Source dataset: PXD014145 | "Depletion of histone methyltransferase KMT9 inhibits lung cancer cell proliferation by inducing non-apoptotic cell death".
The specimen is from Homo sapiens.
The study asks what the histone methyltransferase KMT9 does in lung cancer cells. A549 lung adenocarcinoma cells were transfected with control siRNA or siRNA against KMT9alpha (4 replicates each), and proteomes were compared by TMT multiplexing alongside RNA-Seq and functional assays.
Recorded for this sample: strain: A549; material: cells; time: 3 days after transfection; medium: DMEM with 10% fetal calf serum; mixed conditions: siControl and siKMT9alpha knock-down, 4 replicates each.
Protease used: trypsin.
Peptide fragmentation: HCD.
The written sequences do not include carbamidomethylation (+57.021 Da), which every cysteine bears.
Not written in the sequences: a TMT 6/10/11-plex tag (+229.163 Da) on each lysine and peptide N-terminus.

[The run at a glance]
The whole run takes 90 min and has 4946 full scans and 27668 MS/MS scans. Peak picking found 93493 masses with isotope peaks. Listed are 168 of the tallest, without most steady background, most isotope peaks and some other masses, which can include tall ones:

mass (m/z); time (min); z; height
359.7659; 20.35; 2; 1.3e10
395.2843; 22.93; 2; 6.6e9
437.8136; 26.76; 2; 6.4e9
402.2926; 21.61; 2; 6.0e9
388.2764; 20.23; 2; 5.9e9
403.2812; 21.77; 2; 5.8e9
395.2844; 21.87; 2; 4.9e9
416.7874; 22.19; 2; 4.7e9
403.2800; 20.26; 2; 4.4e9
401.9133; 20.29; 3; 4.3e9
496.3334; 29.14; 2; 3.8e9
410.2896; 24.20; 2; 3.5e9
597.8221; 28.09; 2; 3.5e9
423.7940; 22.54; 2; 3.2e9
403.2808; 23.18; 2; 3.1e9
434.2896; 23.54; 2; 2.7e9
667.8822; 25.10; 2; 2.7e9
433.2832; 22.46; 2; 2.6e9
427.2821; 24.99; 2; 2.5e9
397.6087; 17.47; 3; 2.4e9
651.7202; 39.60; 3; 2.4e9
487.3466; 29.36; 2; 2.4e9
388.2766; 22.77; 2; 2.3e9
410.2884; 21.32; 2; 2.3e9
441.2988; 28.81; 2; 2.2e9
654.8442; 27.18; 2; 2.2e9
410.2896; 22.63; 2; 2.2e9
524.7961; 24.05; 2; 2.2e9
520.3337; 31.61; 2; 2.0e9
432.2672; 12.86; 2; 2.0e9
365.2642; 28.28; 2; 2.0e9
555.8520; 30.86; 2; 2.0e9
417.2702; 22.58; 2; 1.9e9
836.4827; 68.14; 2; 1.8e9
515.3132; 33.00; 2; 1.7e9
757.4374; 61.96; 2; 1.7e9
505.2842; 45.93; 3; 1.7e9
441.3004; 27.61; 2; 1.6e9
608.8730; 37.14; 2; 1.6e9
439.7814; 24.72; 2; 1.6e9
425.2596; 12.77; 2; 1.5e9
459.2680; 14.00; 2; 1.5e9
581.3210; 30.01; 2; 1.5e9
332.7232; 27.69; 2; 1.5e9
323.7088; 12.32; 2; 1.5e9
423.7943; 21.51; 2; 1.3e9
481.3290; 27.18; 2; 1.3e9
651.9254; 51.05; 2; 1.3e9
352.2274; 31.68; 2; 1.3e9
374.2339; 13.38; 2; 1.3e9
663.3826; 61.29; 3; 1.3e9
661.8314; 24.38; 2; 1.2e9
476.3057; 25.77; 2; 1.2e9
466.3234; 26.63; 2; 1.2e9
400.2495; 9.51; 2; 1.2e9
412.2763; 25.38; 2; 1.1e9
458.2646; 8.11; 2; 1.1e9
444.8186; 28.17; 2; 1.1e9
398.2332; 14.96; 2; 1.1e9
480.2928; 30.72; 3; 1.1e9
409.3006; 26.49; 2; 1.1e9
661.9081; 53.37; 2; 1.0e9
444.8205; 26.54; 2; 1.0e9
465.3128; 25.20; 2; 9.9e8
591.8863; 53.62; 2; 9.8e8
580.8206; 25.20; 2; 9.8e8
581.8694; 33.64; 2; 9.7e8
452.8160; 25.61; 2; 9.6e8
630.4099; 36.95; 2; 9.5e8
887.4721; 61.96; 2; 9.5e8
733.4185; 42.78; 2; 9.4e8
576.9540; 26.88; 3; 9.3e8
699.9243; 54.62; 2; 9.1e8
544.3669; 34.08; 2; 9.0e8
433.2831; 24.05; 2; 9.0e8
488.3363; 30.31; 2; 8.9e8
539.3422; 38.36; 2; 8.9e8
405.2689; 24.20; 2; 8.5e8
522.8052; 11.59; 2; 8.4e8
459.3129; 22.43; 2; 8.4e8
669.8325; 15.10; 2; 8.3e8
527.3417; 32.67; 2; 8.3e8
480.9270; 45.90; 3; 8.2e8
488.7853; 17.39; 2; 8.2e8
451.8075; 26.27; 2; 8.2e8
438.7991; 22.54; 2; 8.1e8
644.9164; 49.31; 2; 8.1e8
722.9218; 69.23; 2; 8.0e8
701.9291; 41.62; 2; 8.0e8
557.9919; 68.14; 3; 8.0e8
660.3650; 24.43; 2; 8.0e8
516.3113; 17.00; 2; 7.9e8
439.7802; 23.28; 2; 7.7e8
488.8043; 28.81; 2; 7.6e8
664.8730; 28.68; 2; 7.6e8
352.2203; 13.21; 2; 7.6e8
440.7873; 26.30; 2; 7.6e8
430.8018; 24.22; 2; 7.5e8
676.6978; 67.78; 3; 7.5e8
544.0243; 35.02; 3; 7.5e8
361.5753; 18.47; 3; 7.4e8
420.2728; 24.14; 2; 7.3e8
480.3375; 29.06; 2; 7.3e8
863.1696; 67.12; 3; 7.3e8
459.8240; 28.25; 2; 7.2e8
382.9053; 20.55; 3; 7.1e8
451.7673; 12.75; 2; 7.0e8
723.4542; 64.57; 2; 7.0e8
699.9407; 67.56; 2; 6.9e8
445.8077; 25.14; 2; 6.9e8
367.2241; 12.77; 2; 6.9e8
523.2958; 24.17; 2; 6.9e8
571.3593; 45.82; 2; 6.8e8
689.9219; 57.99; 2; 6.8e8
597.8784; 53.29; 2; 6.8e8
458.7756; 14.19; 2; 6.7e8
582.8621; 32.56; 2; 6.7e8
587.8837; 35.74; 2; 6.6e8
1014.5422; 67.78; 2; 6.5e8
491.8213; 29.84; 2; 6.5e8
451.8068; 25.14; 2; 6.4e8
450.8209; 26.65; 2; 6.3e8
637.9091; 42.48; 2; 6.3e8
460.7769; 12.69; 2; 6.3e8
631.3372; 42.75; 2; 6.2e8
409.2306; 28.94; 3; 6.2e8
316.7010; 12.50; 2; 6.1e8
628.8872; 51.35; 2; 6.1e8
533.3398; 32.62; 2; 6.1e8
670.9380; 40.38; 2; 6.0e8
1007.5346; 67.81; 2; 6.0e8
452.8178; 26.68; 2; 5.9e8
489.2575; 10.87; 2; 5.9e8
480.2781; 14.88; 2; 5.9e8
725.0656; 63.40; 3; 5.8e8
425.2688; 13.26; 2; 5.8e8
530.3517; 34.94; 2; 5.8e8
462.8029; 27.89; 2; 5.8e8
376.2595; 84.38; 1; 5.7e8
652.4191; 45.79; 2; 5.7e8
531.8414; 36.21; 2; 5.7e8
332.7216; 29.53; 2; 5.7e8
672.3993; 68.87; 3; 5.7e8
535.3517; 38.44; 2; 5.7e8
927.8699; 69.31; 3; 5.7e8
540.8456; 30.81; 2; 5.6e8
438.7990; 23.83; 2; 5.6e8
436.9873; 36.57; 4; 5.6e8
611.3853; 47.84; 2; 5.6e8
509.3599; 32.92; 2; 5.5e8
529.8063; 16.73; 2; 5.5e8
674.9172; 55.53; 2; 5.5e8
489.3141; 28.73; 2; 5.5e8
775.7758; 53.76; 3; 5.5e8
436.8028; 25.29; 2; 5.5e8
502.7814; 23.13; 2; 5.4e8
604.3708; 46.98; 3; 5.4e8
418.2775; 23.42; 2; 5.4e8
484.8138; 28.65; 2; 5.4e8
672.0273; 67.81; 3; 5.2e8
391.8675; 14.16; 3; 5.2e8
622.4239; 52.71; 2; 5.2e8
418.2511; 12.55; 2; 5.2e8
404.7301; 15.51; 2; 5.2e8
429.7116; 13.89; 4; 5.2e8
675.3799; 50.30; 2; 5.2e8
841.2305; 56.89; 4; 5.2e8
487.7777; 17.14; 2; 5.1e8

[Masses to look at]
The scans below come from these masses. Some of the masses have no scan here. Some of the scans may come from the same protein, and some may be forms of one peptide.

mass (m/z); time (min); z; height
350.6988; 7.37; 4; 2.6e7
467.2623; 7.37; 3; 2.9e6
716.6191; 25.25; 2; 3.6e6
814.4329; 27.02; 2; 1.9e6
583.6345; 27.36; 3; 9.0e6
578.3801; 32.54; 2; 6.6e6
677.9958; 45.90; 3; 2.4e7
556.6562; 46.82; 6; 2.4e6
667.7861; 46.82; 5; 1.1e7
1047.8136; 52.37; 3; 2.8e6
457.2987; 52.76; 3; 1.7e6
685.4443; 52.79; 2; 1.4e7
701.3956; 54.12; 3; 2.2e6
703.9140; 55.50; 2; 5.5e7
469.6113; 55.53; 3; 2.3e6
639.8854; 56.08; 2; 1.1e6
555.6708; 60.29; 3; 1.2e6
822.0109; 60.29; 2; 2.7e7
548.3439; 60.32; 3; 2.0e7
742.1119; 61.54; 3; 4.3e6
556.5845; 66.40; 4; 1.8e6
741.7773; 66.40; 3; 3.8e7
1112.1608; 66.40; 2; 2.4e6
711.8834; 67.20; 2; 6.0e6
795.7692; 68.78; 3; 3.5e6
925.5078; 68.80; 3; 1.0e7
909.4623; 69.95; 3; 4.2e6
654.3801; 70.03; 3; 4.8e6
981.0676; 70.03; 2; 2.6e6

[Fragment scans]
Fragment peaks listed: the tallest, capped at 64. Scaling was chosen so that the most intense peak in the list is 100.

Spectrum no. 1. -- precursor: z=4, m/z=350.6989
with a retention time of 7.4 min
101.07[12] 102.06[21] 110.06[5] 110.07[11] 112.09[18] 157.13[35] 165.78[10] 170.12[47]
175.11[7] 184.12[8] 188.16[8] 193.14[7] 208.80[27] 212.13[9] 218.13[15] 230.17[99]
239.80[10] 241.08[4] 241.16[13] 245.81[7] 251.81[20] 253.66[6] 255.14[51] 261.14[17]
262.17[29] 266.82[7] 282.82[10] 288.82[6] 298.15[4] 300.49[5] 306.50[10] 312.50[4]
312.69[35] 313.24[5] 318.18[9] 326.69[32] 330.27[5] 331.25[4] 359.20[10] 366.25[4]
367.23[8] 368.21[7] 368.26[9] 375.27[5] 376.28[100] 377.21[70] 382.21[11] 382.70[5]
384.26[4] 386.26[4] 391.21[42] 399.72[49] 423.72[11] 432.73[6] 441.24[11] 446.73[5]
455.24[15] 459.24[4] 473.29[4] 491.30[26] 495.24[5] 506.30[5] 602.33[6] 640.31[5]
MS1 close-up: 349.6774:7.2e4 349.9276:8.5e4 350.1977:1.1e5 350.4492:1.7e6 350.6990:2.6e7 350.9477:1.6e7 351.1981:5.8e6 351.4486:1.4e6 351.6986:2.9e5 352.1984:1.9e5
Putative IDs:
1. HREEQDK | 98%
From: Cyclin-dependent kinase 11A (CDK11A, Q9UQ88) (or a close relative)
Peaks accounted for:
* 376.28 = y1
* 230.17 = intact tag
* 391.21 = b4++
* 326.69 = b3++
* 262.17 = b2++
* 491.30 = y2
* 102.06 = Imm-E
* 112.09 = Imm-R-NH3
* 261.14 = b4+++
* 455.24 = b5++
* 218.13 = b3+++
* 101.07 = Imm-Q
* 110.07 = Imm-H
* 382.21 = b4-H2O++
* 318.18 = b3-NH3++
* 367.23 = b1
* 184.12 = b1++
* 175.11 = b2+++
* 253.66 = b2-NH3++
* 602.33 = y3-NH3
* 446.73 = b5-NH3++
* 382.70 = b4-NH3++
* 506.30 = b2-NH3
* 473.29 = y2-H2O

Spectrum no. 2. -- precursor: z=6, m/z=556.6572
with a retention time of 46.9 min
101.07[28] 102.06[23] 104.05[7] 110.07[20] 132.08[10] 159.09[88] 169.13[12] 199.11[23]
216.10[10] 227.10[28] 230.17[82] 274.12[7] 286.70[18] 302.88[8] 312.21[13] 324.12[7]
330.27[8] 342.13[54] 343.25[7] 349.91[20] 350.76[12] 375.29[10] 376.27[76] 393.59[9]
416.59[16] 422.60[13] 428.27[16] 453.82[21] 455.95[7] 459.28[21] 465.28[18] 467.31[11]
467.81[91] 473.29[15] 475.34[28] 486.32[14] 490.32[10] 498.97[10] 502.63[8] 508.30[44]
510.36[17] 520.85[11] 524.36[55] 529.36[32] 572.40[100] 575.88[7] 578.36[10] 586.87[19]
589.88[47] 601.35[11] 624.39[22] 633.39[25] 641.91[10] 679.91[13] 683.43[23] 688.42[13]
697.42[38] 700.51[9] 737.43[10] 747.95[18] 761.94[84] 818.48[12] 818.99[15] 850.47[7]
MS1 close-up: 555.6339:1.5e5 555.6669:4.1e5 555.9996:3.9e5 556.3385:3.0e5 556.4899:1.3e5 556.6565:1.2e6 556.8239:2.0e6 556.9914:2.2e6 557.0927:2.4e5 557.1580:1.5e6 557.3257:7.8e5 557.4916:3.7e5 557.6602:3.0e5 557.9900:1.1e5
Putative IDs:
1. IKPHLMSQELPEDWDKQPVK | 99%
From: Protein disulfide-isomerase (P4HB, P07237)
Peaks accounted for:
* 572.40 = y3
* 467.81 = b4++
* 159.09 = Imm-W
* 761.94 = b9++
* 230.17 = intact tag
* 376.27 = y1
* 524.36 = b5++
* 342.13 = internal PED
* 589.88 = b6++
* 508.30 = b9+++
* 697.42 = b8++
* 529.36 = y5++
* 101.07 = Imm-Q
* 227.10 = internal PE
* 475.34 = y2
* 633.39 = b7++
* 683.43 = y4-NH3
* 102.06 = Imm-E
* 199.11 = internal PE-CO
* 624.39 = b7-H2O++
* 110.07 = Imm-H
* 349.91 = b5+++
* 586.87 = y6++
* 465.28 = b8+++
* 286.70 = y3++
* 473.29 = internal DK
* 818.99 = b10++ isotope
* 486.32 = internal KQ
* 688.42 = b8-H2O++
* 679.91 = y7++
* 312.21 = b4+++
* 422.60 = b7+++
* 818.48 = b10++
* 350.76 = b2++
* 601.35 = internal DKQ
* 520.85 = y5-NH3++
* 216.10 = internal SQ
* 737.43 = y8++
* 578.36 = y6-NH3++
* 700.51 = b2
* 393.59 = b6+++
* 850.47 = y10++
* 104.05 = Imm-M
* 343.25 = b1
* 324.12 = internal PED-H2O

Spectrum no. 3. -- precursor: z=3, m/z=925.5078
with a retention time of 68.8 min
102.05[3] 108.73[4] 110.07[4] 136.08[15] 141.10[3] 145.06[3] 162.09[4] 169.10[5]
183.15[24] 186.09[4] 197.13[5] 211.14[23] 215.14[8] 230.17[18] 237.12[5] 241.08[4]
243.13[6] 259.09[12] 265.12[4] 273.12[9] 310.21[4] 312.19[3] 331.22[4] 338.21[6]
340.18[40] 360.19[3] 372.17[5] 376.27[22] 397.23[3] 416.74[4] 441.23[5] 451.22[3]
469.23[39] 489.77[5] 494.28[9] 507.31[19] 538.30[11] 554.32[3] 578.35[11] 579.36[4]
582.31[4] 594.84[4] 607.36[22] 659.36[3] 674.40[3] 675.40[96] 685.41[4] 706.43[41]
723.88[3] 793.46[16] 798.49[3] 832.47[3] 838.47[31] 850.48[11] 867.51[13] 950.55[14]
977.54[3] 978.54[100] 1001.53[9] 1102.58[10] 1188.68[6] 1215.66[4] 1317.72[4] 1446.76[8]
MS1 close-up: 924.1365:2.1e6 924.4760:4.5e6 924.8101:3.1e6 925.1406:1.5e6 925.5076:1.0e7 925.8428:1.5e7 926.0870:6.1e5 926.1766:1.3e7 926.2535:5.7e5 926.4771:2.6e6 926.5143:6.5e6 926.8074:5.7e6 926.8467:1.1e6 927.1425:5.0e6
Putative IDs:
1. TYLVSGQPLEEIITYYPAMK | 99%
From: Prostaglandin E synthase 2 (PTGES2, Q9H7Z7)
Peaks accounted for:
* 978.54 = b7
* 675.40 = y4
* 706.43 = b4
* 340.18 = internal PLE
* 469.23 = internal PLEE
* 838.47 = y5
* 183.15 = internal PL-CO
* 211.14 = internal PL
* 607.36 = b3
* 376.27 = y1
* 507.31 = y2
* 230.17 = intact tag
* 793.46 = b5
* 136.08 = Imm-Y
* 950.55 = a7
* 259.09 = internal EE
* 578.35 = y3
* 850.48 = b6
* 1102.58 = y7
* 1001.53 = y6
* 273.12 = internal SGQ
* 494.28 = b2
* 1446.76 = b11
* 215.14 = internal IT
* 243.13 = internal LE
* 338.21 = y4++
* 1188.68 = b9
* 197.13 = internal IT-H2O
* 237.12 = internal TY-CO
* 169.10 = internal PA
* 372.17 = internal LEE
* 331.22 = b1
* 241.08 = internal EE-H2O
* 582.31 = internal PLEEI
* 1317.72 = b10
* 186.09 = internal GQ
* 1215.66 = y8
* 265.12 = internal TY
* 579.36 = a3
* 145.06 = internal SG
* 832.47 = b6-H2O
* 102.05 = Imm-E
* 141.10 = internal PA-CO

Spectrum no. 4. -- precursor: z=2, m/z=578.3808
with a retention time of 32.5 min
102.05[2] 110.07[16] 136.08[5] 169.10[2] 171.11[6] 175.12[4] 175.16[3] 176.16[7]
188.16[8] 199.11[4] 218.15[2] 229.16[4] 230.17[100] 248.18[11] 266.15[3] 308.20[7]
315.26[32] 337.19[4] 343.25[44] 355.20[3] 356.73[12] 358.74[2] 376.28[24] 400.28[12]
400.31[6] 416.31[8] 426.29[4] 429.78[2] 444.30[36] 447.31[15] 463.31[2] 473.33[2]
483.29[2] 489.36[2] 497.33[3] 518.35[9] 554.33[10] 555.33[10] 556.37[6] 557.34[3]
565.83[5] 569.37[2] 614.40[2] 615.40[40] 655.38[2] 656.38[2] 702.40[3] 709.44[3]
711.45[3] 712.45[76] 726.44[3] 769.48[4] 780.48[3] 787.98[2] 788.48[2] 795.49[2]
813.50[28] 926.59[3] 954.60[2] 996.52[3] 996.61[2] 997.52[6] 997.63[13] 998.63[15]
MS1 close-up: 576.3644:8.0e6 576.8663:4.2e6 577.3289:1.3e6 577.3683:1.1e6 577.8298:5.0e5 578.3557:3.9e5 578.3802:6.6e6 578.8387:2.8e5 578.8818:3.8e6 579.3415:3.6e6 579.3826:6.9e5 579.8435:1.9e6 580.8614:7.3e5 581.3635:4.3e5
Putative IDs:
1. ITPPAAK | 99%
From: Nuclear pore complex protein Nup214 (NUP214, P35658)
Peaks accounted for:
* 230.17 = intact tag
* 712.45 = y5
* 343.25 = b1
* 615.40 = y4
* 444.30 = b2
* 315.26 = a1
* 813.50 = y6
* 376.28 = y1
* 447.31 = y2
* 356.73 = y5++
* 518.35 = y3
* 416.31 = a2
* 308.20 = y4++
* 171.11 = internal TP-CO
* 426.29 = b2-H2O
* 199.11 = internal TP
* 337.19 = internal PPAA
* 266.15 = internal PPA
* 709.44 = b5
* 780.48 = b6
* 169.10 = internal PA
* 569.37 = prec-H2O++
* 795.49 = y6-H2O

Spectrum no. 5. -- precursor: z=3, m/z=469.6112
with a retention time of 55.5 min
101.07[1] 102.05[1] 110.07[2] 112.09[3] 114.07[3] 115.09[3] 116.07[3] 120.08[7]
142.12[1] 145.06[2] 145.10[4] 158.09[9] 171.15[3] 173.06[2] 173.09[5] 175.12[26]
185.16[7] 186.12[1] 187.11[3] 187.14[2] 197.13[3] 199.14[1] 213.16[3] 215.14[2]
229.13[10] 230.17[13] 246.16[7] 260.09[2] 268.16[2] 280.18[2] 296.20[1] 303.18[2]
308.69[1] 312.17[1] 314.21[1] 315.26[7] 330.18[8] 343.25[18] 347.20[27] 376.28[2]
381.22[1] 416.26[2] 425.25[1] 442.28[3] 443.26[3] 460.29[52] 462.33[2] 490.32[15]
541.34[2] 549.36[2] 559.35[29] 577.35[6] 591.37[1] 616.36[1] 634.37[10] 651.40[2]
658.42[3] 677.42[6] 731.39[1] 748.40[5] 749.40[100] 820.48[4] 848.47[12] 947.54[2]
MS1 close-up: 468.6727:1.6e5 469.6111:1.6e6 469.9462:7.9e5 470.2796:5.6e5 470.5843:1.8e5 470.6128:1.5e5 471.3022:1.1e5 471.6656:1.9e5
Putative IDs:
1. LFSGDVVLTAR | 99%
From: Carbonyl reductase [NADPH] 1 (CBR1, P16152)
Peaks accounted for:
* 749.40 = b5
* 460.29 = y4
* 559.35 = y5
* 347.20 = y3
* 175.12 = y1
* 343.25 = b1
* 490.32 = b2
* 230.17 = intact tag
* 848.47 = b6
* 229.13 = y2-NH3
* 634.37 = b4
* 158.09 = y1-NH3
* 330.18 = y3-NH3
* 185.16 = internal VL-CO
* 246.16 = y2
* 315.26 = a1
* 120.08 = Imm-F
* 577.35 = b3
* 173.09 = internal TA
* 145.10 = internal TA-CO
* 820.48 = a6
* 442.28 = y4-H2O
* 171.15 = internal VV-CO
* 213.16 = internal VL
* 658.42 = y6
* 197.13 = internal LT-H2O
* 443.26 = y4-NH3
* 112.09 = Imm-R-NH3
* 215.14 = internal LT
* 260.09 = internal SGD
* 462.33 = a2
* 947.54 = b7
* 187.14 = internal LT-CO
* 173.06 = internal GD
* 541.34 = y5-H2O
* 549.36 = a3
* 145.06 = internal SG
* 199.14 = internal VV
* 731.39 = b5-H2O
* 314.21 = internal VLT
* 296.20 = internal VLT-H2O
* 616.36 = b4-H2O

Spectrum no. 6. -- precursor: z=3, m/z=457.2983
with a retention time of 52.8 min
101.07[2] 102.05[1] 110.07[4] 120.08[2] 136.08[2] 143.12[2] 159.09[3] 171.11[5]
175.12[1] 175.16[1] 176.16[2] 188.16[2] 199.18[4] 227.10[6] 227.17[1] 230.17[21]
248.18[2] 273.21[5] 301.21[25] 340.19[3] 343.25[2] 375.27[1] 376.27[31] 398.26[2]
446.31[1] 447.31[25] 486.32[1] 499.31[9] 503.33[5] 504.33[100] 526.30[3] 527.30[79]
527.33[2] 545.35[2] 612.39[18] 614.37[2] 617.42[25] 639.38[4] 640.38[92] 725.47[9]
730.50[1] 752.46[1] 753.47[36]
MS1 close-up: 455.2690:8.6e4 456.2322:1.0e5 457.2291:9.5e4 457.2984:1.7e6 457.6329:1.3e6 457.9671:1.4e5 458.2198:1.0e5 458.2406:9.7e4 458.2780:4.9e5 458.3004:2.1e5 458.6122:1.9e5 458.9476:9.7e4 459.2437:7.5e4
Putative IDs:
1. APELLLGAK | 99%
From: Cyclin-dependent kinase 11A (CDK11A, Q9UQ88) (or a close relative)
Peaks accounted for:
* 504.33 = y3
* 640.38 = b4
* 527.30 = b3
* 753.47 = b5
* 376.27 = y1
* 617.42 = y4
* 301.21 = b1
* 447.31 = y2
* 230.17 = intact tag
* 612.39 = a4
* 725.47 = a5
* 499.31 = a3
* 227.10 = internal PE
* 171.11 = internal LG
* 273.21 = a1
* 199.18 = internal LL-CO
* 340.19 = internal PEL
* 143.12 = internal LG-CO
* 398.26 = b2
* 730.50 = y5
* 227.17 = internal LL
* 102.05 = Imm-E
* 486.32 = y3-H2O

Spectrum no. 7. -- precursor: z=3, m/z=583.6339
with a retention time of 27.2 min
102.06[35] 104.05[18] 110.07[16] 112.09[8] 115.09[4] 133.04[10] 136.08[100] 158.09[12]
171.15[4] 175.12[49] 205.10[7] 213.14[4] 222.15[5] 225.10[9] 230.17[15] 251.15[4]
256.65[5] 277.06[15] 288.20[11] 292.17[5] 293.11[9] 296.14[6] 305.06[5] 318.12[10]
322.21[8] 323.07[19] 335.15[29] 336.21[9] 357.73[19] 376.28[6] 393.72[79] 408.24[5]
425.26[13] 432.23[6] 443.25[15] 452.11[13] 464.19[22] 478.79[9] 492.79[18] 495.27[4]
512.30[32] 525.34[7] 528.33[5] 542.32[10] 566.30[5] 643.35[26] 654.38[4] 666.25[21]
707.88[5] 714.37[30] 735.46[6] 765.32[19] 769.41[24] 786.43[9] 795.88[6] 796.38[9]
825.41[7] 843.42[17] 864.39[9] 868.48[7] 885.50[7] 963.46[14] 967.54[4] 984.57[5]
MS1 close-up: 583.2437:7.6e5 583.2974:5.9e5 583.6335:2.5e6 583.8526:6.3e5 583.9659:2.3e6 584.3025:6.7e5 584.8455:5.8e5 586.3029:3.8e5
Putative IDs:
1. GRVEDVVVSDECR | 99%
From: Glucosamine 6-phosphate N-acetyltransferase (GNPNAT1, Q96EK6)
Peaks accounted for:
* 393.72 = b5++
* 175.12 = y1
* 102.06 = Imm-E
* 335.15 = y2
* 643.35 = b10++
* 769.41 = b5-NH3
* 464.19 = y3
* 666.25 = y5
* 765.32 = y6
* 492.79 = b7++
* 443.25 = b6++
* 230.17 = intact tag
* 963.46 = y8
* 158.09 = y1-NH3
* 542.32 = b8++
* 133.04 = Imm-C(cam)
* 318.12 = y2-NH3
* 786.43 = b5
* 336.21 = b4++
* 864.39 = y7
* 112.09 = Imm-R-NH3
* 868.48 = b6-NH3
* 885.50 = b6
* 525.34 = b3-NH3
* 222.15 = b2++
* 984.57 = b7
* 707.88 = b11++
* 654.38 = b4-NH3
* 967.54 = b7-NH3

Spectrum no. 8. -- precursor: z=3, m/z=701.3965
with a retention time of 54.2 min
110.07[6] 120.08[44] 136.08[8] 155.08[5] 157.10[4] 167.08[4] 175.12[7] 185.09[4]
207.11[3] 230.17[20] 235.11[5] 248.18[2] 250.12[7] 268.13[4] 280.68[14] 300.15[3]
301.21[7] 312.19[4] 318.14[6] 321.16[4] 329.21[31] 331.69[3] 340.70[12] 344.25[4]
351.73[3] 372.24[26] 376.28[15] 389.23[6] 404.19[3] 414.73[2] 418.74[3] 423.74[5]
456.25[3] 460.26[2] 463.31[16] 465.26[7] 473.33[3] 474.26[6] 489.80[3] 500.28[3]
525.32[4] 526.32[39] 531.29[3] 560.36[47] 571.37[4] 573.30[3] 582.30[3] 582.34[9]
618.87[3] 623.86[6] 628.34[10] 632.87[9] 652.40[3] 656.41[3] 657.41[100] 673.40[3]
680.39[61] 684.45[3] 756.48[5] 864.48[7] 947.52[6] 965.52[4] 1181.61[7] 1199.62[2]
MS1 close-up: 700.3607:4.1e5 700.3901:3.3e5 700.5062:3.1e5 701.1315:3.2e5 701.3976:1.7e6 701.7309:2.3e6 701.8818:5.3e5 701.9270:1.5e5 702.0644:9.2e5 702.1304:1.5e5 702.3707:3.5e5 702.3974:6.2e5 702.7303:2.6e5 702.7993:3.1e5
Putative IDs:
1. AAPGPGPSTFSFVPPSK | 99%
From: Nuclear pore complex protein Nup214 (NUP214, P35658)
Peaks accounted for:
* 657.41 = y4
* 680.39 = b6
* 560.36 = y3
* 120.08 = Imm-F
* 526.32 = b4
* 329.21 = y4++
* 372.24 = b2
* 230.17 = intact tag
* 463.31 = y2
* 376.28 = y1
* 280.68 = y3++
* 1181.61 = b11-H2O
* 301.21 = b1
* 864.48 = b8
* 947.52 = b9-H2O
* 155.08 = internal PG
* 756.48 = y5
* 235.11 = internal FS
* 965.52 = b9
* 157.10 = internal PS-CO
* 185.09 = internal PS
* 167.08 = internal PS-H2O
* 344.25 = a2
* 207.11 = internal FS-CO
* 652.40 = a6
* 1199.62 = b11

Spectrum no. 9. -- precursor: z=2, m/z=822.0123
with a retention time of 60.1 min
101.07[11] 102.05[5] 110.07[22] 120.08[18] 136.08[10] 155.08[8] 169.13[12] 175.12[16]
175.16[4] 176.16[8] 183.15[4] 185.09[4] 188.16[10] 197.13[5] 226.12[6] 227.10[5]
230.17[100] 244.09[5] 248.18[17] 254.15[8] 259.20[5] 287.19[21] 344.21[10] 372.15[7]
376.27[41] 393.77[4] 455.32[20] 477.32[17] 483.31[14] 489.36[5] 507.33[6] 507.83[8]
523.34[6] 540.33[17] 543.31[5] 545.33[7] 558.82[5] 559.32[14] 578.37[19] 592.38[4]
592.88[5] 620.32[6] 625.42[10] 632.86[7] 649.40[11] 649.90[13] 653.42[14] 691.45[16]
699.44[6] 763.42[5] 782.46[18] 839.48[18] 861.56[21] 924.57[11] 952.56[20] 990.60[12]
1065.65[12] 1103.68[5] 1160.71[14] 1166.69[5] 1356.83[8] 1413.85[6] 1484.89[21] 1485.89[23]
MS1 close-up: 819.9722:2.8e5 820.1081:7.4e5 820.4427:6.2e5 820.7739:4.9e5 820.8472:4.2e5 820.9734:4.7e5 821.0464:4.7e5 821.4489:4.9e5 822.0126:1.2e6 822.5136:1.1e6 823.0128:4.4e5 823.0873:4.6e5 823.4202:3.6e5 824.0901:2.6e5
Putative IDs:
1. GPVGLEGLLTTK | 99%
From: Delta-1-pyrroline-5-carboxylate synthase (ALDH18A1, P54886)
Peaks accounted for:
* 230.17 = intact tag
* 376.27 = y1
* 861.56 = y6
* 287.19 = b1
* 455.32 = a3
* 952.56 = b8
* 578.37 = y3
* 839.48 = b7
* 782.46 = b6
* 540.33 = b4
* 477.32 = y2
* 691.45 = y4
* 653.42 = b5
* 483.31 = b3
* 1160.71 = y9
* 1065.65 = b9
* 990.60 = y7
* 924.57 = a8
* 625.42 = a5
* 1356.83 = y11
* 254.15 = internal PVG
* 102.05 = Imm-E
* 259.20 = a1
* 1166.69 = b10
* 1103.68 = y8

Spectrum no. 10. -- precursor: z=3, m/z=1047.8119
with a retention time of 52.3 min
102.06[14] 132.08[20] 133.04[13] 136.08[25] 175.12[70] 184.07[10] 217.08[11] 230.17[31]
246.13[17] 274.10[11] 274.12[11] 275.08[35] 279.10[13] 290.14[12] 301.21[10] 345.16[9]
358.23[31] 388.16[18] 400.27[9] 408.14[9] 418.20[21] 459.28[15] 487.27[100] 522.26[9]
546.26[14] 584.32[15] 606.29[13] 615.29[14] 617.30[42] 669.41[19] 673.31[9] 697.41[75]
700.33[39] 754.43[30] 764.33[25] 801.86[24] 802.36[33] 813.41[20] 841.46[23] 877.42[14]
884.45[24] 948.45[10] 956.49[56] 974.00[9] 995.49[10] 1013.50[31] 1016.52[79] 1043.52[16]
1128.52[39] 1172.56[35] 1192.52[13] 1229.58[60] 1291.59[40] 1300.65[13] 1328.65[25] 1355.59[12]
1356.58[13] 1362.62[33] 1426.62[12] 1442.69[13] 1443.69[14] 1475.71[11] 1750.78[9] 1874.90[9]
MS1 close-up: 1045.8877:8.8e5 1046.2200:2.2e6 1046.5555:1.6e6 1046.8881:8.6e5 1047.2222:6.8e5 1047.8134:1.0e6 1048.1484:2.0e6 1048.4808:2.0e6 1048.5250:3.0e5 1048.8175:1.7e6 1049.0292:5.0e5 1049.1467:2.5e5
Putative IDs:
1. QEPLGSDSEGVNCLAYDEAIM[Oxidation]AQQDR | 99%
From: Ubiquitin thioesterase OTUB1 (OTUB1, Q96FW1)
Peaks accounted for:
* 487.27 = b2
* 697.41 = b4
* 175.12 = y1
* 1229.58 = b10
* 956.49 = b7
* 617.30 = y5
* 1291.59 = y11-CH4SO
* 1128.52 = y10-CH4SO
* 700.33 = y6-CH4SO
* 1172.56 = b9
* 275.08 = internal NC
* 1362.62 = y12-CH4SO
* 230.17 = intact tag
* 1013.50 = y9-CH4SO
* 358.23 = b1
* 754.43 = b5
* 764.33 = y6
* 136.08 = Imm-Y
* 1328.65 = b11
* 884.45 = y8-CH4SO
* 841.46 = b6
* 418.20 = y3
* 669.41 = a4
* 388.16 = internal NCL
* 246.13 = internal CL-CO
* 1043.52 = b8
* 584.32 = b3
* 459.28 = a2
* 102.06 = Imm-E
* 546.26 = y4
* 877.42 = y7
* 1443.69 = b12 isotope
* 1356.58 = y11 isotope
* 1442.69 = b12
* 279.10 = internal YD
* 1300.65 = a11
* 1192.52 = y10
* 133.04 = Imm-C(cam)
* 290.14 = y2
* 1426.62 = y12
* 1355.59 = y11
* 1475.71 = y13-CH4SO
* 217.08 = internal SE
* 274.10 = internal SEG
* 274.12 = internal CL
* 948.45 = y8
* 345.16 = internal CLA
* 408.14 = internal YDE

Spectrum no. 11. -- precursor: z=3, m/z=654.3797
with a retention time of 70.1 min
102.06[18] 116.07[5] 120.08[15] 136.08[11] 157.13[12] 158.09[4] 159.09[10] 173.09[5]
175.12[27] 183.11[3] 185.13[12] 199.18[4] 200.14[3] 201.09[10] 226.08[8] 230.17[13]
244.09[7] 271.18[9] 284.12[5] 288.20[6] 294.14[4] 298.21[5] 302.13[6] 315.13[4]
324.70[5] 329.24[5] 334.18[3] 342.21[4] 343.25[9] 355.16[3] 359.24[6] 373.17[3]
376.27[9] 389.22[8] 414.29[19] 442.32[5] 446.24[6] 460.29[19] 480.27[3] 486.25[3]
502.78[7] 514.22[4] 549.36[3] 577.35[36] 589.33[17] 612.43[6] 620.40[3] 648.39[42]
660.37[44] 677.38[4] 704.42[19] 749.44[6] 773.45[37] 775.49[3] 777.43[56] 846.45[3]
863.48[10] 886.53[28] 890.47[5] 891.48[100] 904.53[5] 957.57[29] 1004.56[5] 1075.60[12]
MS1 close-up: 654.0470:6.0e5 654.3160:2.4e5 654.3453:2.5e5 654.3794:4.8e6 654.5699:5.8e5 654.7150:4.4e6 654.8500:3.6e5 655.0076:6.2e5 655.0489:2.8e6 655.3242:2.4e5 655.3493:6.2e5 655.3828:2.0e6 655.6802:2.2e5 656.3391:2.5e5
Putative IDs:
1. LAYAENIALLAETALR | 99%
From: Phosphoinositide 3-kinase regulatory subunit 4 (PIK3R4, Q99570)
Peaks accounted for:
* 891.48 = b6
* 777.43 = b5
* 660.37 = y6
* 648.39 = b4
* 773.45 = y7
* 577.35 = b3
* 957.57 = y9
* 886.53 = y8
* 175.12 = y1
* 460.29 = y4
* 414.29 = b2
* 102.06 = Imm-E
* 589.33 = y5
* 230.17 = intact tag
* 185.13 = internal IA
* 1075.60 = b8
* 157.13 = internal IA-CO
* 136.08 = Imm-Y
* 201.09 = internal AE
* 863.48 = a6
* 271.18 = y2-NH3
* 343.25 = b1
* 226.08 = internal EN-H2O
* 244.09 = internal EN
* 288.20 = y2
* 359.24 = y3
* 302.13 = internal AET
* 749.44 = a5
* 284.12 = internal AET-H2O
* 298.21 = internal IAL
* 1004.56 = b7
* 173.09 = internal TA
* 158.09 = y1-NH3
* 315.13 = internal AEN
* 342.21 = y3-NH3
* 620.40 = a4
* 549.36 = a3
* 373.17 = internal AETA

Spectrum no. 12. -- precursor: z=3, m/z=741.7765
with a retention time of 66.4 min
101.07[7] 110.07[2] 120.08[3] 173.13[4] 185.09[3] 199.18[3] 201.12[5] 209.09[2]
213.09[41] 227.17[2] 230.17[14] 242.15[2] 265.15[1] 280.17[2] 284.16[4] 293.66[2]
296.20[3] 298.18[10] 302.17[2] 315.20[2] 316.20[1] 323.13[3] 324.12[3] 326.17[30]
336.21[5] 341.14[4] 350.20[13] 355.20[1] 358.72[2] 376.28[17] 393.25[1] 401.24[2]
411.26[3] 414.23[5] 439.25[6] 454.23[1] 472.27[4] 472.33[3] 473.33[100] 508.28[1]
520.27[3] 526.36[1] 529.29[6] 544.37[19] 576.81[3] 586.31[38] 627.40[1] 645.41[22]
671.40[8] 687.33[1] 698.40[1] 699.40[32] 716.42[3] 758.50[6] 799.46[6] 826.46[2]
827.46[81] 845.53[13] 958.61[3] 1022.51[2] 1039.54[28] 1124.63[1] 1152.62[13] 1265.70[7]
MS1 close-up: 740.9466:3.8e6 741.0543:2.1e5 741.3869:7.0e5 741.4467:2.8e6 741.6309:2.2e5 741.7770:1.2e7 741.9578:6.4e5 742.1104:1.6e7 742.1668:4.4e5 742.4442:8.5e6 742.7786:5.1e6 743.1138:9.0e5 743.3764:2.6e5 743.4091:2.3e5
Putative IDs:
1. GNAGGIQPDLLISLTAPK | 99%
From: NAD(P)H-hydrate epimerase (NAXE, Q8NCW5)
Peaks accounted for:
* 473.33 = y2
* 827.46 = b7
* 213.09 = internal PD
* 586.31 = b5
* 699.40 = b6
* 326.17 = internal PDL
* 1039.54 = b9
* 645.41 = y4
* 544.37 = y3
* 376.28 = y1
* 230.17 = intact tag
* 845.53 = y6
* 1152.62 = b10
* 671.40 = a6
* 1265.70 = b11
* 101.07 = Imm-Q
* 799.46 = a7
* 529.29 = b4
* 758.50 = y5
* 439.25 = internal PDLL
* 201.12 = internal IS
* 284.16 = internal SLT-H2O
* 341.14 = internal QPD
* 472.27 = b3
* 173.13 = internal IS-CO
* 199.18 = internal LL-CO
* 958.61 = y7
* 185.09 = internal PD-CO
* 242.15 = internal IQ
* 227.17 = internal LL
* 302.17 = internal SLT
* 401.24 = b2
* 1022.51 = b9-NH3
* 526.36 = y3-H2O
* 454.23 = internal IQPD
* 1124.63 = a10
* 627.40 = y4-H2O

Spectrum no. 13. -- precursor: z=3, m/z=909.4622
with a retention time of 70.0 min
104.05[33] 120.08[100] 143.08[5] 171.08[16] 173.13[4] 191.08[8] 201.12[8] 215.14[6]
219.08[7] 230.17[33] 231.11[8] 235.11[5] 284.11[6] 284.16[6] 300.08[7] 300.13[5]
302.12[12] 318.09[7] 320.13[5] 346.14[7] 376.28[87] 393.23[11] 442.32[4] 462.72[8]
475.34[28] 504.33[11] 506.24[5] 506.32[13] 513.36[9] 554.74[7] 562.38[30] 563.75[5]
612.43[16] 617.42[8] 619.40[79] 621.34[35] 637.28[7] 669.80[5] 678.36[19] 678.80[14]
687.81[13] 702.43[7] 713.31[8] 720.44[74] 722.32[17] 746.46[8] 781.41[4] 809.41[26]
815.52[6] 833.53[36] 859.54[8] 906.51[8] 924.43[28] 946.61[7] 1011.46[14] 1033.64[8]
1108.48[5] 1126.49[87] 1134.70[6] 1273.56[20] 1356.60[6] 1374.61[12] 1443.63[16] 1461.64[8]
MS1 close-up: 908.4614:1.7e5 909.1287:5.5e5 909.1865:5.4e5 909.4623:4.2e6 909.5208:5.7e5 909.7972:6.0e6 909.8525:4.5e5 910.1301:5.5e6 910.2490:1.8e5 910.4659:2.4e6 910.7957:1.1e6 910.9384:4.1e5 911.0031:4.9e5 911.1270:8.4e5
Putative IDs:
1. YLDGMDSDFTSMTSLLTGSVK | 99%
From: BET1-like protein (BET1L, Q9NYM9)
Peaks accounted for:
* 120.08 = Imm-F
* 1126.49 = b8
* 376.28 = y1
* 619.40 = y4
* 720.44 = y5
* 833.53 = y6
* 621.34 = b3
* 104.05 = Imm-M
* 230.17 = intact tag
* 562.38 = y3
* 475.34 = y2
* 924.43 = b6
* 809.41 = b5
* 1273.56 = b9
* 678.36 = b4
* 1443.63 = b11-H2O
* 1011.46 = b7
* 506.32 = b2
* 302.12 = internal TSM-H2O
* 1374.61 = b10
* 393.23 = b1
* 1461.64 = b11
* 1033.64 = y8
* 191.08 = internal SM-CO
* 201.12 = internal SL
* 946.61 = y7
* 219.08 = internal SM
* 300.08 = internal DSD-H2O
* 318.09 = internal DSD
* 702.43 = y5-H2O
* 215.14 = internal LT
* 815.52 = y6-H2O
* 1134.70 = y9
* 1356.60 = b10-H2O
* 1108.48 = b8-H2O
* 320.13 = internal TSM
* 173.13 = internal SL-CO
* 781.41 = a5

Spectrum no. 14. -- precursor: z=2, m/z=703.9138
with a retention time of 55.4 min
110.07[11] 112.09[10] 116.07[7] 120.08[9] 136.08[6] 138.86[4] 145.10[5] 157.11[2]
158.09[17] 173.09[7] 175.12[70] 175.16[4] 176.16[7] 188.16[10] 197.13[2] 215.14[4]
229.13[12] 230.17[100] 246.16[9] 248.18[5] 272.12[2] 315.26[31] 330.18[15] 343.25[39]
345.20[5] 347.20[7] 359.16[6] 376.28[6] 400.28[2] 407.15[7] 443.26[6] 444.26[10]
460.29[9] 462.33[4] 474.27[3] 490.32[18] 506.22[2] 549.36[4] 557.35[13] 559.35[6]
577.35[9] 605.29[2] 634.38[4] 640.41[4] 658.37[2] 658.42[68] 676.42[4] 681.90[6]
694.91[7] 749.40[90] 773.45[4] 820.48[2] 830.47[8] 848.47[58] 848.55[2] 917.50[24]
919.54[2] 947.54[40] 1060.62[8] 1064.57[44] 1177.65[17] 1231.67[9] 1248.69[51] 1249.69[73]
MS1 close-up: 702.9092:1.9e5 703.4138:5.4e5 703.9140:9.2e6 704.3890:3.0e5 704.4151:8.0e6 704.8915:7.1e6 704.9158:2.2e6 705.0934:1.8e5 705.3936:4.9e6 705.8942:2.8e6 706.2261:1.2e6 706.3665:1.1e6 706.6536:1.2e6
The same neutral mass as scan 5, in a different charge state and at about the same time. Recurring here: scan 5's b6, b7, y1, y2, y3, y4, y5 and y6.
Putative IDs:
1. LFSGDVVLTAR | 99%
From: Carbonyl reductase [NADPH] 1 (CBR1, P16152)
Peaks accounted for:
* 230.17 = intact tag
* 749.40 = b5
* 175.12 = y1
* 658.42 = y6
* 848.47 = b6
* 1064.57 = y10
* 947.54 = b7
* 343.25 = b1
* 315.26 = a1
* 917.50 = y9
* 490.32 = b2
* 158.09 = y1-NH3
* 330.18 = y3-NH3
* 229.13 = y2-NH3
* 112.09 = Imm-R-NH3
* 120.08 = Imm-F
* 246.16 = y2
* 460.29 = y4
* 577.35 = b3
* 1060.62 = b8
* 830.47 = y8
* 407.15 = internal FSGD
* 173.09 = internal TA
* 347.20 = y3
* 694.91 = prec-H2O++
* 559.35 = y5
* 359.16 = internal SGDV
* 443.26 = y4-NH3
* 145.10 = internal TA-CO
* 215.14 = internal LT
* 462.33 = a2
* 634.38 = b4
* 549.36 = a3
* 640.41 = y6-H2O
* 773.45 = y7
* 820.48 = a6
* 157.11 = y1-H2O
* 197.13 = internal LT-H2O
* 919.54 = a7
* 272.12 = internal GDV

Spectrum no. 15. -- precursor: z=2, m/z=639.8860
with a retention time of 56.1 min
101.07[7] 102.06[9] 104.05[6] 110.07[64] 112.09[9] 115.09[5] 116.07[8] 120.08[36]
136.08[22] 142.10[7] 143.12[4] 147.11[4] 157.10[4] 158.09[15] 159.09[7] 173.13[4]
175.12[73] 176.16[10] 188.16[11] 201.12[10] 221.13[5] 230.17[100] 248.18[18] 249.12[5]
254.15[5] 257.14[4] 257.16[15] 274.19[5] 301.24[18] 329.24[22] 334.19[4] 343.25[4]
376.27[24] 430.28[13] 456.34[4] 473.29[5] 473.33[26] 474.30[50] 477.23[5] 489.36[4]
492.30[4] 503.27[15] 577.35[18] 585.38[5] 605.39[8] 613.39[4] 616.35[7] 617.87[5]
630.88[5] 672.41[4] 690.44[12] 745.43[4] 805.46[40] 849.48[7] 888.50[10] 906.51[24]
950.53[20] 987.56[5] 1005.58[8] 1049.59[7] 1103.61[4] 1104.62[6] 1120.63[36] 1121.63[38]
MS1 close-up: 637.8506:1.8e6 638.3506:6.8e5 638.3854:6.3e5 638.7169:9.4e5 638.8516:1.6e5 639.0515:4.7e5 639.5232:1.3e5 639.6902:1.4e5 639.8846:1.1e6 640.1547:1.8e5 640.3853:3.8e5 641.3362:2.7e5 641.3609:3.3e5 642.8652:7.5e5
Putative IDs:
1. VTFLDTVVR | 99%
From: Autophagy-related protein 2 homolog A (ATG2A, Q2TAZ0)
Peaks accounted for:
* 230.17 = intact tag
* 175.12 = y1
* 474.30 = y4
* 805.46 = b5
* 120.08 = Imm-F
* 906.51 = b6
* 329.24 = b1
* 950.53 = y8
* 577.35 = b3
* 301.24 = a1
* 257.16 = y2-NH3
* 158.09 = y1-NH3
* 430.28 = b2
* 690.44 = b4
* 888.50 = b6-H2O
* 201.12 = internal TV
* 112.09 = Imm-R-NH3
* 1005.58 = b7
* 849.48 = y7
* 221.13 = internal TF-CO
* 249.12 = internal TF
* 477.23 = internal TFLD
* 274.19 = y2
* 630.88 = prec-H2O++
* 987.56 = b7-H2O
* 173.13 = internal TV-CO

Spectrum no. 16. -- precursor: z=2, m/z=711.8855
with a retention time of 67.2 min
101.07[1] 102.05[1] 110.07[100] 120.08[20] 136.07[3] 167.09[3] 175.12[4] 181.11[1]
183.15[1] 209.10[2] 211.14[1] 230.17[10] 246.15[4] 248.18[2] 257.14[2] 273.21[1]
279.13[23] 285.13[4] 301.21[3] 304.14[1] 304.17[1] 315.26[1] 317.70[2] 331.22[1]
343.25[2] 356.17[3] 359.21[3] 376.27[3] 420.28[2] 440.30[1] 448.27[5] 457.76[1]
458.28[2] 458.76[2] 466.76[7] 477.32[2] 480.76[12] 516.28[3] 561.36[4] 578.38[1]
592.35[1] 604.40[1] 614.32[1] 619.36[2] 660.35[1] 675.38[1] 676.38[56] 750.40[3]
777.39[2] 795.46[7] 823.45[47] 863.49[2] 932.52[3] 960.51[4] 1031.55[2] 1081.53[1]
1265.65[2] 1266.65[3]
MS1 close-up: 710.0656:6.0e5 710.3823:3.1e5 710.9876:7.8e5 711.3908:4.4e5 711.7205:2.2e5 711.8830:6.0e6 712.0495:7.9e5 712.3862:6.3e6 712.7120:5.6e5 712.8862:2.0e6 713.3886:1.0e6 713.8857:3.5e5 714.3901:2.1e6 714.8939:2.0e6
Putative IDs:
1. AFLDFHALPY | 99%
From: Prostaglandin E synthase 2 (PTGES2, Q9H7Z7)
Peaks accounted for:
* 110.07 = Imm-H
* 676.38 = b4
* 823.45 = b5
* 279.13 = y2
* 120.08 = Imm-F
* 480.76 = b6++
* 230.17 = intact tag
* 795.46 = a5
* 448.27 = b2
* 960.51 = b6
* 561.36 = b3
* 285.13 = internal FH
* 356.17 = internal FHA
* 301.21 = b1
* 136.07 = Imm-Y
* 932.52 = a6
* 516.28 = b7++
* 209.10 = internal HA
* 1031.55 = b7
* 257.14 = internal FH-CO
* 420.28 = a2
* 273.21 = a1
* 183.15 = internal LP-CO
* 211.14 = internal LP
* 181.11 = internal HA-CO

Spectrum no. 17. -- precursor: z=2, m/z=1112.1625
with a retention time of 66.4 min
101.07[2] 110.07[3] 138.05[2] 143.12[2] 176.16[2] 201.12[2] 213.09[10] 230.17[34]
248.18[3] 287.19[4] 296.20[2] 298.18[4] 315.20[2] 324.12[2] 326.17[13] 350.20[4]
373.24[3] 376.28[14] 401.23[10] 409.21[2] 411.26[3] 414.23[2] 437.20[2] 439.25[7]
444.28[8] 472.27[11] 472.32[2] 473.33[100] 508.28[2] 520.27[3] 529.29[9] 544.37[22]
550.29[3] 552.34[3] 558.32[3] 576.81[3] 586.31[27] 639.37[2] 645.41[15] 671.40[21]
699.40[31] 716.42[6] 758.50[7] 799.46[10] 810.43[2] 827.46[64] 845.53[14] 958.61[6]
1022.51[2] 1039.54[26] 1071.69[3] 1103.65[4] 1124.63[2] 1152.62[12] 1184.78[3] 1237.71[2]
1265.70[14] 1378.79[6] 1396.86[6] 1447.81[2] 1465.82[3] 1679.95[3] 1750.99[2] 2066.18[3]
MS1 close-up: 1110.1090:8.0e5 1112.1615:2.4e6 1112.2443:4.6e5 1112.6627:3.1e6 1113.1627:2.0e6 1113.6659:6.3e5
The same neutral mass as scan 12, in a different charge state and at about the same time. The peaks in common include that scan's b11, y1, y2, y3, y4, y5, y6 and y7.
Putative IDs:
1. GNAGGIQPDLLISLTAPK | 99%
From: NAD(P)H-hydrate epimerase (NAXE, Q8NCW5)
Peaks accounted for:
* 473.33 = y2
* 827.46 = b7
* 230.17 = intact tag
* 699.40 = b6
* 586.31 = b5
* 1039.54 = b9
* 544.37 = y3
* 671.40 = a6
* 645.41 = y4
* 1265.70 = b11
* 845.53 = y6
* 376.28 = y1
* 326.17 = internal PDL
* 1152.62 = b10
* 472.27 = b3
* 401.23 = b2
* 799.46 = a7
* 213.09 = internal PD
* 529.29 = b4
* 444.28 = a3
* 439.25 = internal PDLL
* 758.50 = y5
* 1396.86 = y11
* 958.61 = y7
* 1378.79 = b12
* 287.19 = b1
* 1103.65 = prec-NH3++
* 373.24 = a2
* 1465.82 = b13
* 558.32 = a5
* 1184.78 = y9
* 552.34 = internal PDLLI
* 1071.69 = y8
* 1679.95 = b15
* 1237.71 = a11
* 1750.99 = b16
* 639.37 = internal PDLLIS
* 1022.51 = b9-NH3
* 201.12 = internal IS
* 101.07 = Imm-Q
* 810.43 = b7-NH3
* 1447.81 = b13-H2O
* 1124.63 = a10

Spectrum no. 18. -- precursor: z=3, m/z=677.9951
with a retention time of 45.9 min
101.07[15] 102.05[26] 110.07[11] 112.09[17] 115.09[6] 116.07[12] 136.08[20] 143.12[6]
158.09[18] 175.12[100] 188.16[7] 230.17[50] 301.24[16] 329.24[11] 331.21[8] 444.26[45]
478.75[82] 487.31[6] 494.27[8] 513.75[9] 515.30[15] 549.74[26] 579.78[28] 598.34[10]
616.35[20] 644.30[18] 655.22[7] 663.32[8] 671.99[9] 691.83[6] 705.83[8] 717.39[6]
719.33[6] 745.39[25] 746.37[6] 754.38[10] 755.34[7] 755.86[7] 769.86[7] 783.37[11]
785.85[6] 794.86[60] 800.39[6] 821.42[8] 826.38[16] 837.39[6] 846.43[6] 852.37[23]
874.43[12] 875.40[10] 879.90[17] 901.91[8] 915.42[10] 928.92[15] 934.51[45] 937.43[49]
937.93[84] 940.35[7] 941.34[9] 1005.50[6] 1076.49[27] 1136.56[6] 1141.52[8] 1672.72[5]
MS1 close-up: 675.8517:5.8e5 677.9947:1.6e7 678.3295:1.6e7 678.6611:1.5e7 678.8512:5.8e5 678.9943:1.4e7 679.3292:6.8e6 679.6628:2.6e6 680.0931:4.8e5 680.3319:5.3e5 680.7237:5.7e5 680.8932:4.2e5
Putative IDs:
1. VDATEESDLAQQYGVR with a sodium ion in place of a proton (+21.982 Da); the site is not settled | 90%
From: Protein disulfide-isomerase (P4HB, P07237)
Peaks accounted for:
* 175.12 = y1
* 794.86 = y14++
* 230.17 = intact tag
* 444.26 = b2
* 934.51 = y8
* 579.78 = y10++
* 102.05 = Imm-E
* 745.39 = b5
* 852.37 = y15++
* 136.08 = Imm-Y
* 616.35 = b4
* 158.09 = y1-NH3
* 644.30 = y11++
* 112.09 = Imm-R-NH3
* 301.24 = a1
* 101.07 = Imm-Q
* 515.30 = b3
* 874.43 = b6
* 329.24 = b1
* 598.34 = b4-H2O
* 671.99 = prec-H2O+++
* 821.42 = y7
* 494.27 = y4
* 331.21 = y3
* 1141.52 = y10-NH3
* 785.85 = y14-H2O++
* 717.39 = a5
* 846.43 = a6
* 487.31 = a3

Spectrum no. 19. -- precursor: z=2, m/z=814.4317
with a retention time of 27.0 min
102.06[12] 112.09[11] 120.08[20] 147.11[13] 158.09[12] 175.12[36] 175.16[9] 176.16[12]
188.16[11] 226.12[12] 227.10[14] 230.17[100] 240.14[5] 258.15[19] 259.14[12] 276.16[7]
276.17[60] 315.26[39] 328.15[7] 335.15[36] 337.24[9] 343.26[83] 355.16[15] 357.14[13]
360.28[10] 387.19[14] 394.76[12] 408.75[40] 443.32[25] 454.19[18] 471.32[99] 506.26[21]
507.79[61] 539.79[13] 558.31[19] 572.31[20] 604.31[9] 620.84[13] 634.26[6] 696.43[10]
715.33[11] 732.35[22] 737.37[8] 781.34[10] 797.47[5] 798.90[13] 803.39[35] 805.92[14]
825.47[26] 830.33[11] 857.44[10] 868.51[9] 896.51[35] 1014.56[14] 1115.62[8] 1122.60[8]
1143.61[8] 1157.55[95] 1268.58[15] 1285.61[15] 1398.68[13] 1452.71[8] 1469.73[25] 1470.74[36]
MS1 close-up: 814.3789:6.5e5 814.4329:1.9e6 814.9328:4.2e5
Putative IDs:
1. LQPQEAPETETR | 99%
From: Tonsoku-like protein (TONSL, Q96HA7)
Peaks accounted for:
* 230.17 = intact tag
* 471.32 = b2
* 1157.55 = y10
* 343.26 = b1
* 276.17 = y2
* 315.26 = a1
* 175.12 = y1
* 896.51 = b6
* 803.39 = y7
* 825.47 = b5
* 443.32 = a2
* 732.35 = y6
* 506.26 = y4
* 1285.61 = y11
* 355.16 = internal PQE
* 1268.58 = y11-NH3
* 805.92 = prec-NH3++
* 227.10 = internal PE
* 102.06 = Imm-E
* 226.12 = internal QP
* 259.14 = y2-NH3
* 158.09 = y1-NH3
* 715.33 = y6-NH3
* 112.09 = Imm-R-NH3
* 696.43 = b4
* 868.51 = a6
* 1122.60 = b8
* 328.15 = internal PET
* 797.47 = a5

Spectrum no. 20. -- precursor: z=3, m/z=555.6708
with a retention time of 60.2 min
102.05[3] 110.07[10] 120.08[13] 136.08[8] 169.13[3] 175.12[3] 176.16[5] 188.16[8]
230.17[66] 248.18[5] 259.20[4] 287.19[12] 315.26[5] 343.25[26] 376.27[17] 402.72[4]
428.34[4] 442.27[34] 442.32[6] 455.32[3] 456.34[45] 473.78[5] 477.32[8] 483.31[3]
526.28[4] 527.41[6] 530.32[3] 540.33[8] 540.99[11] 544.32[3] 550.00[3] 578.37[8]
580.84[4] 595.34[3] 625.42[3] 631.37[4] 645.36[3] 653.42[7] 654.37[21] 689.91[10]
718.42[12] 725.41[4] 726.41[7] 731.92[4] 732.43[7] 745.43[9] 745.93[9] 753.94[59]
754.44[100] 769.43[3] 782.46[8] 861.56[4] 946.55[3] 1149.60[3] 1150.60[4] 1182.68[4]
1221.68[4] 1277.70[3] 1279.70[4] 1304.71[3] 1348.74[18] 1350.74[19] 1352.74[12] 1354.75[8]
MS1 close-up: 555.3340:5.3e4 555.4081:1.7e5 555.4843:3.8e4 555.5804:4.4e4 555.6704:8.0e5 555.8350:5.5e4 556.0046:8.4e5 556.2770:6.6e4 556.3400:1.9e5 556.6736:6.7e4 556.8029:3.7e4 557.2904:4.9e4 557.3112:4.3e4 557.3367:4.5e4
Putative IDs:
1. GPVGLEGLLTTK + a sodium ion in place of a proton (+21.982 Da) (site open) | 40%
2. something else | 60%
From: Delta-1-pyrroline-5-carboxylate synthase (ALDH18A1, P54886), if the peptide is right
Peaks accounted for:
* 230.17 = intact tag
* 376.27 = y1
* 287.19 = b1
* 689.91 = y11++
* 477.32 = y2
* 578.37 = y3
* 540.33 = b4
* 653.42 = b5
* 259.20 = a1
* 861.56 = y6
* 1182.68 = y9
* 625.42 = a5
* 455.32 = a3
* 483.31 = b3

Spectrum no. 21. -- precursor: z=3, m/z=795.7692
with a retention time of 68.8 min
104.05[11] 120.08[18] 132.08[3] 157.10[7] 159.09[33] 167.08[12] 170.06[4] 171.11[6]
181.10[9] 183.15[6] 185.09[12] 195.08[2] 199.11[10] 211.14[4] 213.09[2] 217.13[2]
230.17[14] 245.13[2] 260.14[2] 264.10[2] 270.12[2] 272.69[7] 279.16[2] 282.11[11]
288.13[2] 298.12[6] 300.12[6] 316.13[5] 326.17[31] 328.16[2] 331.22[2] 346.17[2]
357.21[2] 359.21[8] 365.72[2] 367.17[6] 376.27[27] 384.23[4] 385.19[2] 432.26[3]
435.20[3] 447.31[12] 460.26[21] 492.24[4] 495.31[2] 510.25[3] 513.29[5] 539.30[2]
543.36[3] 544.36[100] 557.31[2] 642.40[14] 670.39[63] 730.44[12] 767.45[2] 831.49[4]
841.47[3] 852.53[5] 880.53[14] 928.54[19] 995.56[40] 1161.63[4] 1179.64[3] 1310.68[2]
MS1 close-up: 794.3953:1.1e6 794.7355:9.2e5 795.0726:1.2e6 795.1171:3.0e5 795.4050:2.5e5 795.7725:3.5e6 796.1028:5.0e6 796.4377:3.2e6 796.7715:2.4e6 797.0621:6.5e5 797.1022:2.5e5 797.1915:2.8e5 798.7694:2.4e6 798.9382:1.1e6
Putative IDs:
1. ETPLPIDPSMFPTWPAK | 99%
From: Cyclin-dependent kinase 11A (CDK11A, Q9UQ88) (or a close relative)
Peaks accounted for:
* 544.36 = y3
* 670.39 = b4
* 995.56 = b7
* 159.09 = Imm-W
* 326.17 = internal PID
* 376.27 = y1
* 460.26 = b2
* 928.54 = y6
* 120.08 = Imm-F
* 230.17 = intact tag
* 880.53 = b6
* 642.40 = a4
* 447.31 = y2
* 185.09 = internal PS
* 730.44 = y4
* 167.08 = internal PS-H2O
* 282.11 = internal DPS-H2O
* 104.05 = Imm-M
* 199.11 = internal TP
* 181.10 = internal TP-H2O
* 359.21 = b1
* 272.69 = y3++
* 157.10 = internal PS-CO
* 298.12 = internal PSM-H2O
* 171.11 = internal TP-CO
* 183.15 = internal PL-CO
* 367.17 = internal PTW-H2O
* 300.12 = internal DPS
* 852.53 = a6
* 316.13 = internal PSM
* 831.49 = y5
* 1161.63 = b9-H2O
* 211.14 = internal PL
* 1179.64 = b9
* 432.26 = a2
* 510.25 = internal PIDPS
* 288.13 = internal TW
* 328.16 = internal FPT-H2O
* 245.13 = internal FP
* 539.30 = b3-H2O
* 331.22 = a1
* 346.17 = internal FPT
* 260.14 = internal TW-CO
* 213.09 = internal DP
* 365.72 = y4++
* 1310.68 = b10
* 385.19 = internal PTW
* 217.13 = internal FP-CO
* 357.21 = y4-NH3++
* 767.45 = b5
* 557.31 = b3
* 270.12 = internal TW-H2O

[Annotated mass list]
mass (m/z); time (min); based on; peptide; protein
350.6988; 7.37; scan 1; HREEQDK; CDK11A (or a close relative)
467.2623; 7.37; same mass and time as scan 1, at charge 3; HREEQDK; CDK11A (or a close relative)
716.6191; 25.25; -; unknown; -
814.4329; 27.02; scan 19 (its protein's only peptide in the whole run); LQPQEAPETETR; TONSL (rests on one peptide)
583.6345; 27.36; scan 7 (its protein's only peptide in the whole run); GRVEDVVVSDECR; GNPNAT1 (rests on one peptide)
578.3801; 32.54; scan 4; ITPPAAK; NUP214
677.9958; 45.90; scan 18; VDATEESDLAQQYGVR, carrying a sodium ion in place of a proton (+21.982 Da) at an undetermined site; P4HB
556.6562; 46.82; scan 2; IKPHLMSQELPEDWDKQPVK; P4HB
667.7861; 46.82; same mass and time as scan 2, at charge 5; IKPHLMSQELPEDWDKQPVK; P4HB
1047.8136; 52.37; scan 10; QEPLGSDSEGVNCLAYDEAIM[Oxidation]AQQDR; OTUB1
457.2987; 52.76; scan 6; APELLLGAK; CDK11A (or a close relative)
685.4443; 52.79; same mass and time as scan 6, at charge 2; APELLLGAK; CDK11A (or a close relative)
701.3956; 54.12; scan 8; AAPGPGPSTFSFVPPSK; NUP214
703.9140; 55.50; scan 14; LFSGDVVLTAR; CBR1
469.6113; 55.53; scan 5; LFSGDVVLTAR; CBR1
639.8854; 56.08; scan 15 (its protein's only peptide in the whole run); VTFLDTVVR; ATG2A (rests on one peptide)
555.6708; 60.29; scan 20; GPVGLEGLLTTK with a sodium ion in place of a proton (+21.982 Da); the site is not settled (only a guess); ALDH18A1, if the peptide is right
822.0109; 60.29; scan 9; GPVGLEGLLTTK; ALDH18A1
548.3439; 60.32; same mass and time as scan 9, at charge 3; GPVGLEGLLTTK; ALDH18A1
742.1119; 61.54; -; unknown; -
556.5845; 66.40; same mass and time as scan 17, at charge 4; GNAGGIQPDLLISLTAPK; NAXE
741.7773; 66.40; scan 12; GNAGGIQPDLLISLTAPK; NAXE
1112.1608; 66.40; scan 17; GNAGGIQPDLLISLTAPK; NAXE
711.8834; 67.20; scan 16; AFLDFHALPY; PTGES2
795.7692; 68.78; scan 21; ETPLPIDPSMFPTWPAK; CDK11A (or a close relative)
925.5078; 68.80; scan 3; TYLVSGQPLEEIITYYPAMK; PTGES2
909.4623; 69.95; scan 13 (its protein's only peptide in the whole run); YLDGMDSDFTSMTSLLTGSVK; BET1L (rests on one peptide)
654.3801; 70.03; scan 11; LAYAENIALLAETALR; PIK3R4
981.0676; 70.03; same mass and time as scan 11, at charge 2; LAYAENIALLAETALR; PIK3R4

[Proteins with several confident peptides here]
- Scans 1, 6 and 21: 3 peptides of Cyclin-dependent kinase 11A (CDK11A, Q9UQ88). These scans cover residues 125-131, 593-601 and 713-729 of its 783 residues. Each could also come from a close relative.
- Scans 2 and 18: 2 peptides of Protein disulfide-isomerase (P4HB, P07237). These scans cover residues 82-97 and 351-370 of its 508 residues.
- Scans 3 and 16: 2 peptides of Prostaglandin E synthase 2 (PTGES2, Q9H7Z7). These scans cover residues 118-127 and 174-193 of its 377 residues.
- Scans 4 and 8: 2 peptides of Nuclear pore complex protein Nup214 (NUP214, P35658). These scans cover residues 511-527 and 669-675 of its 2090 residues.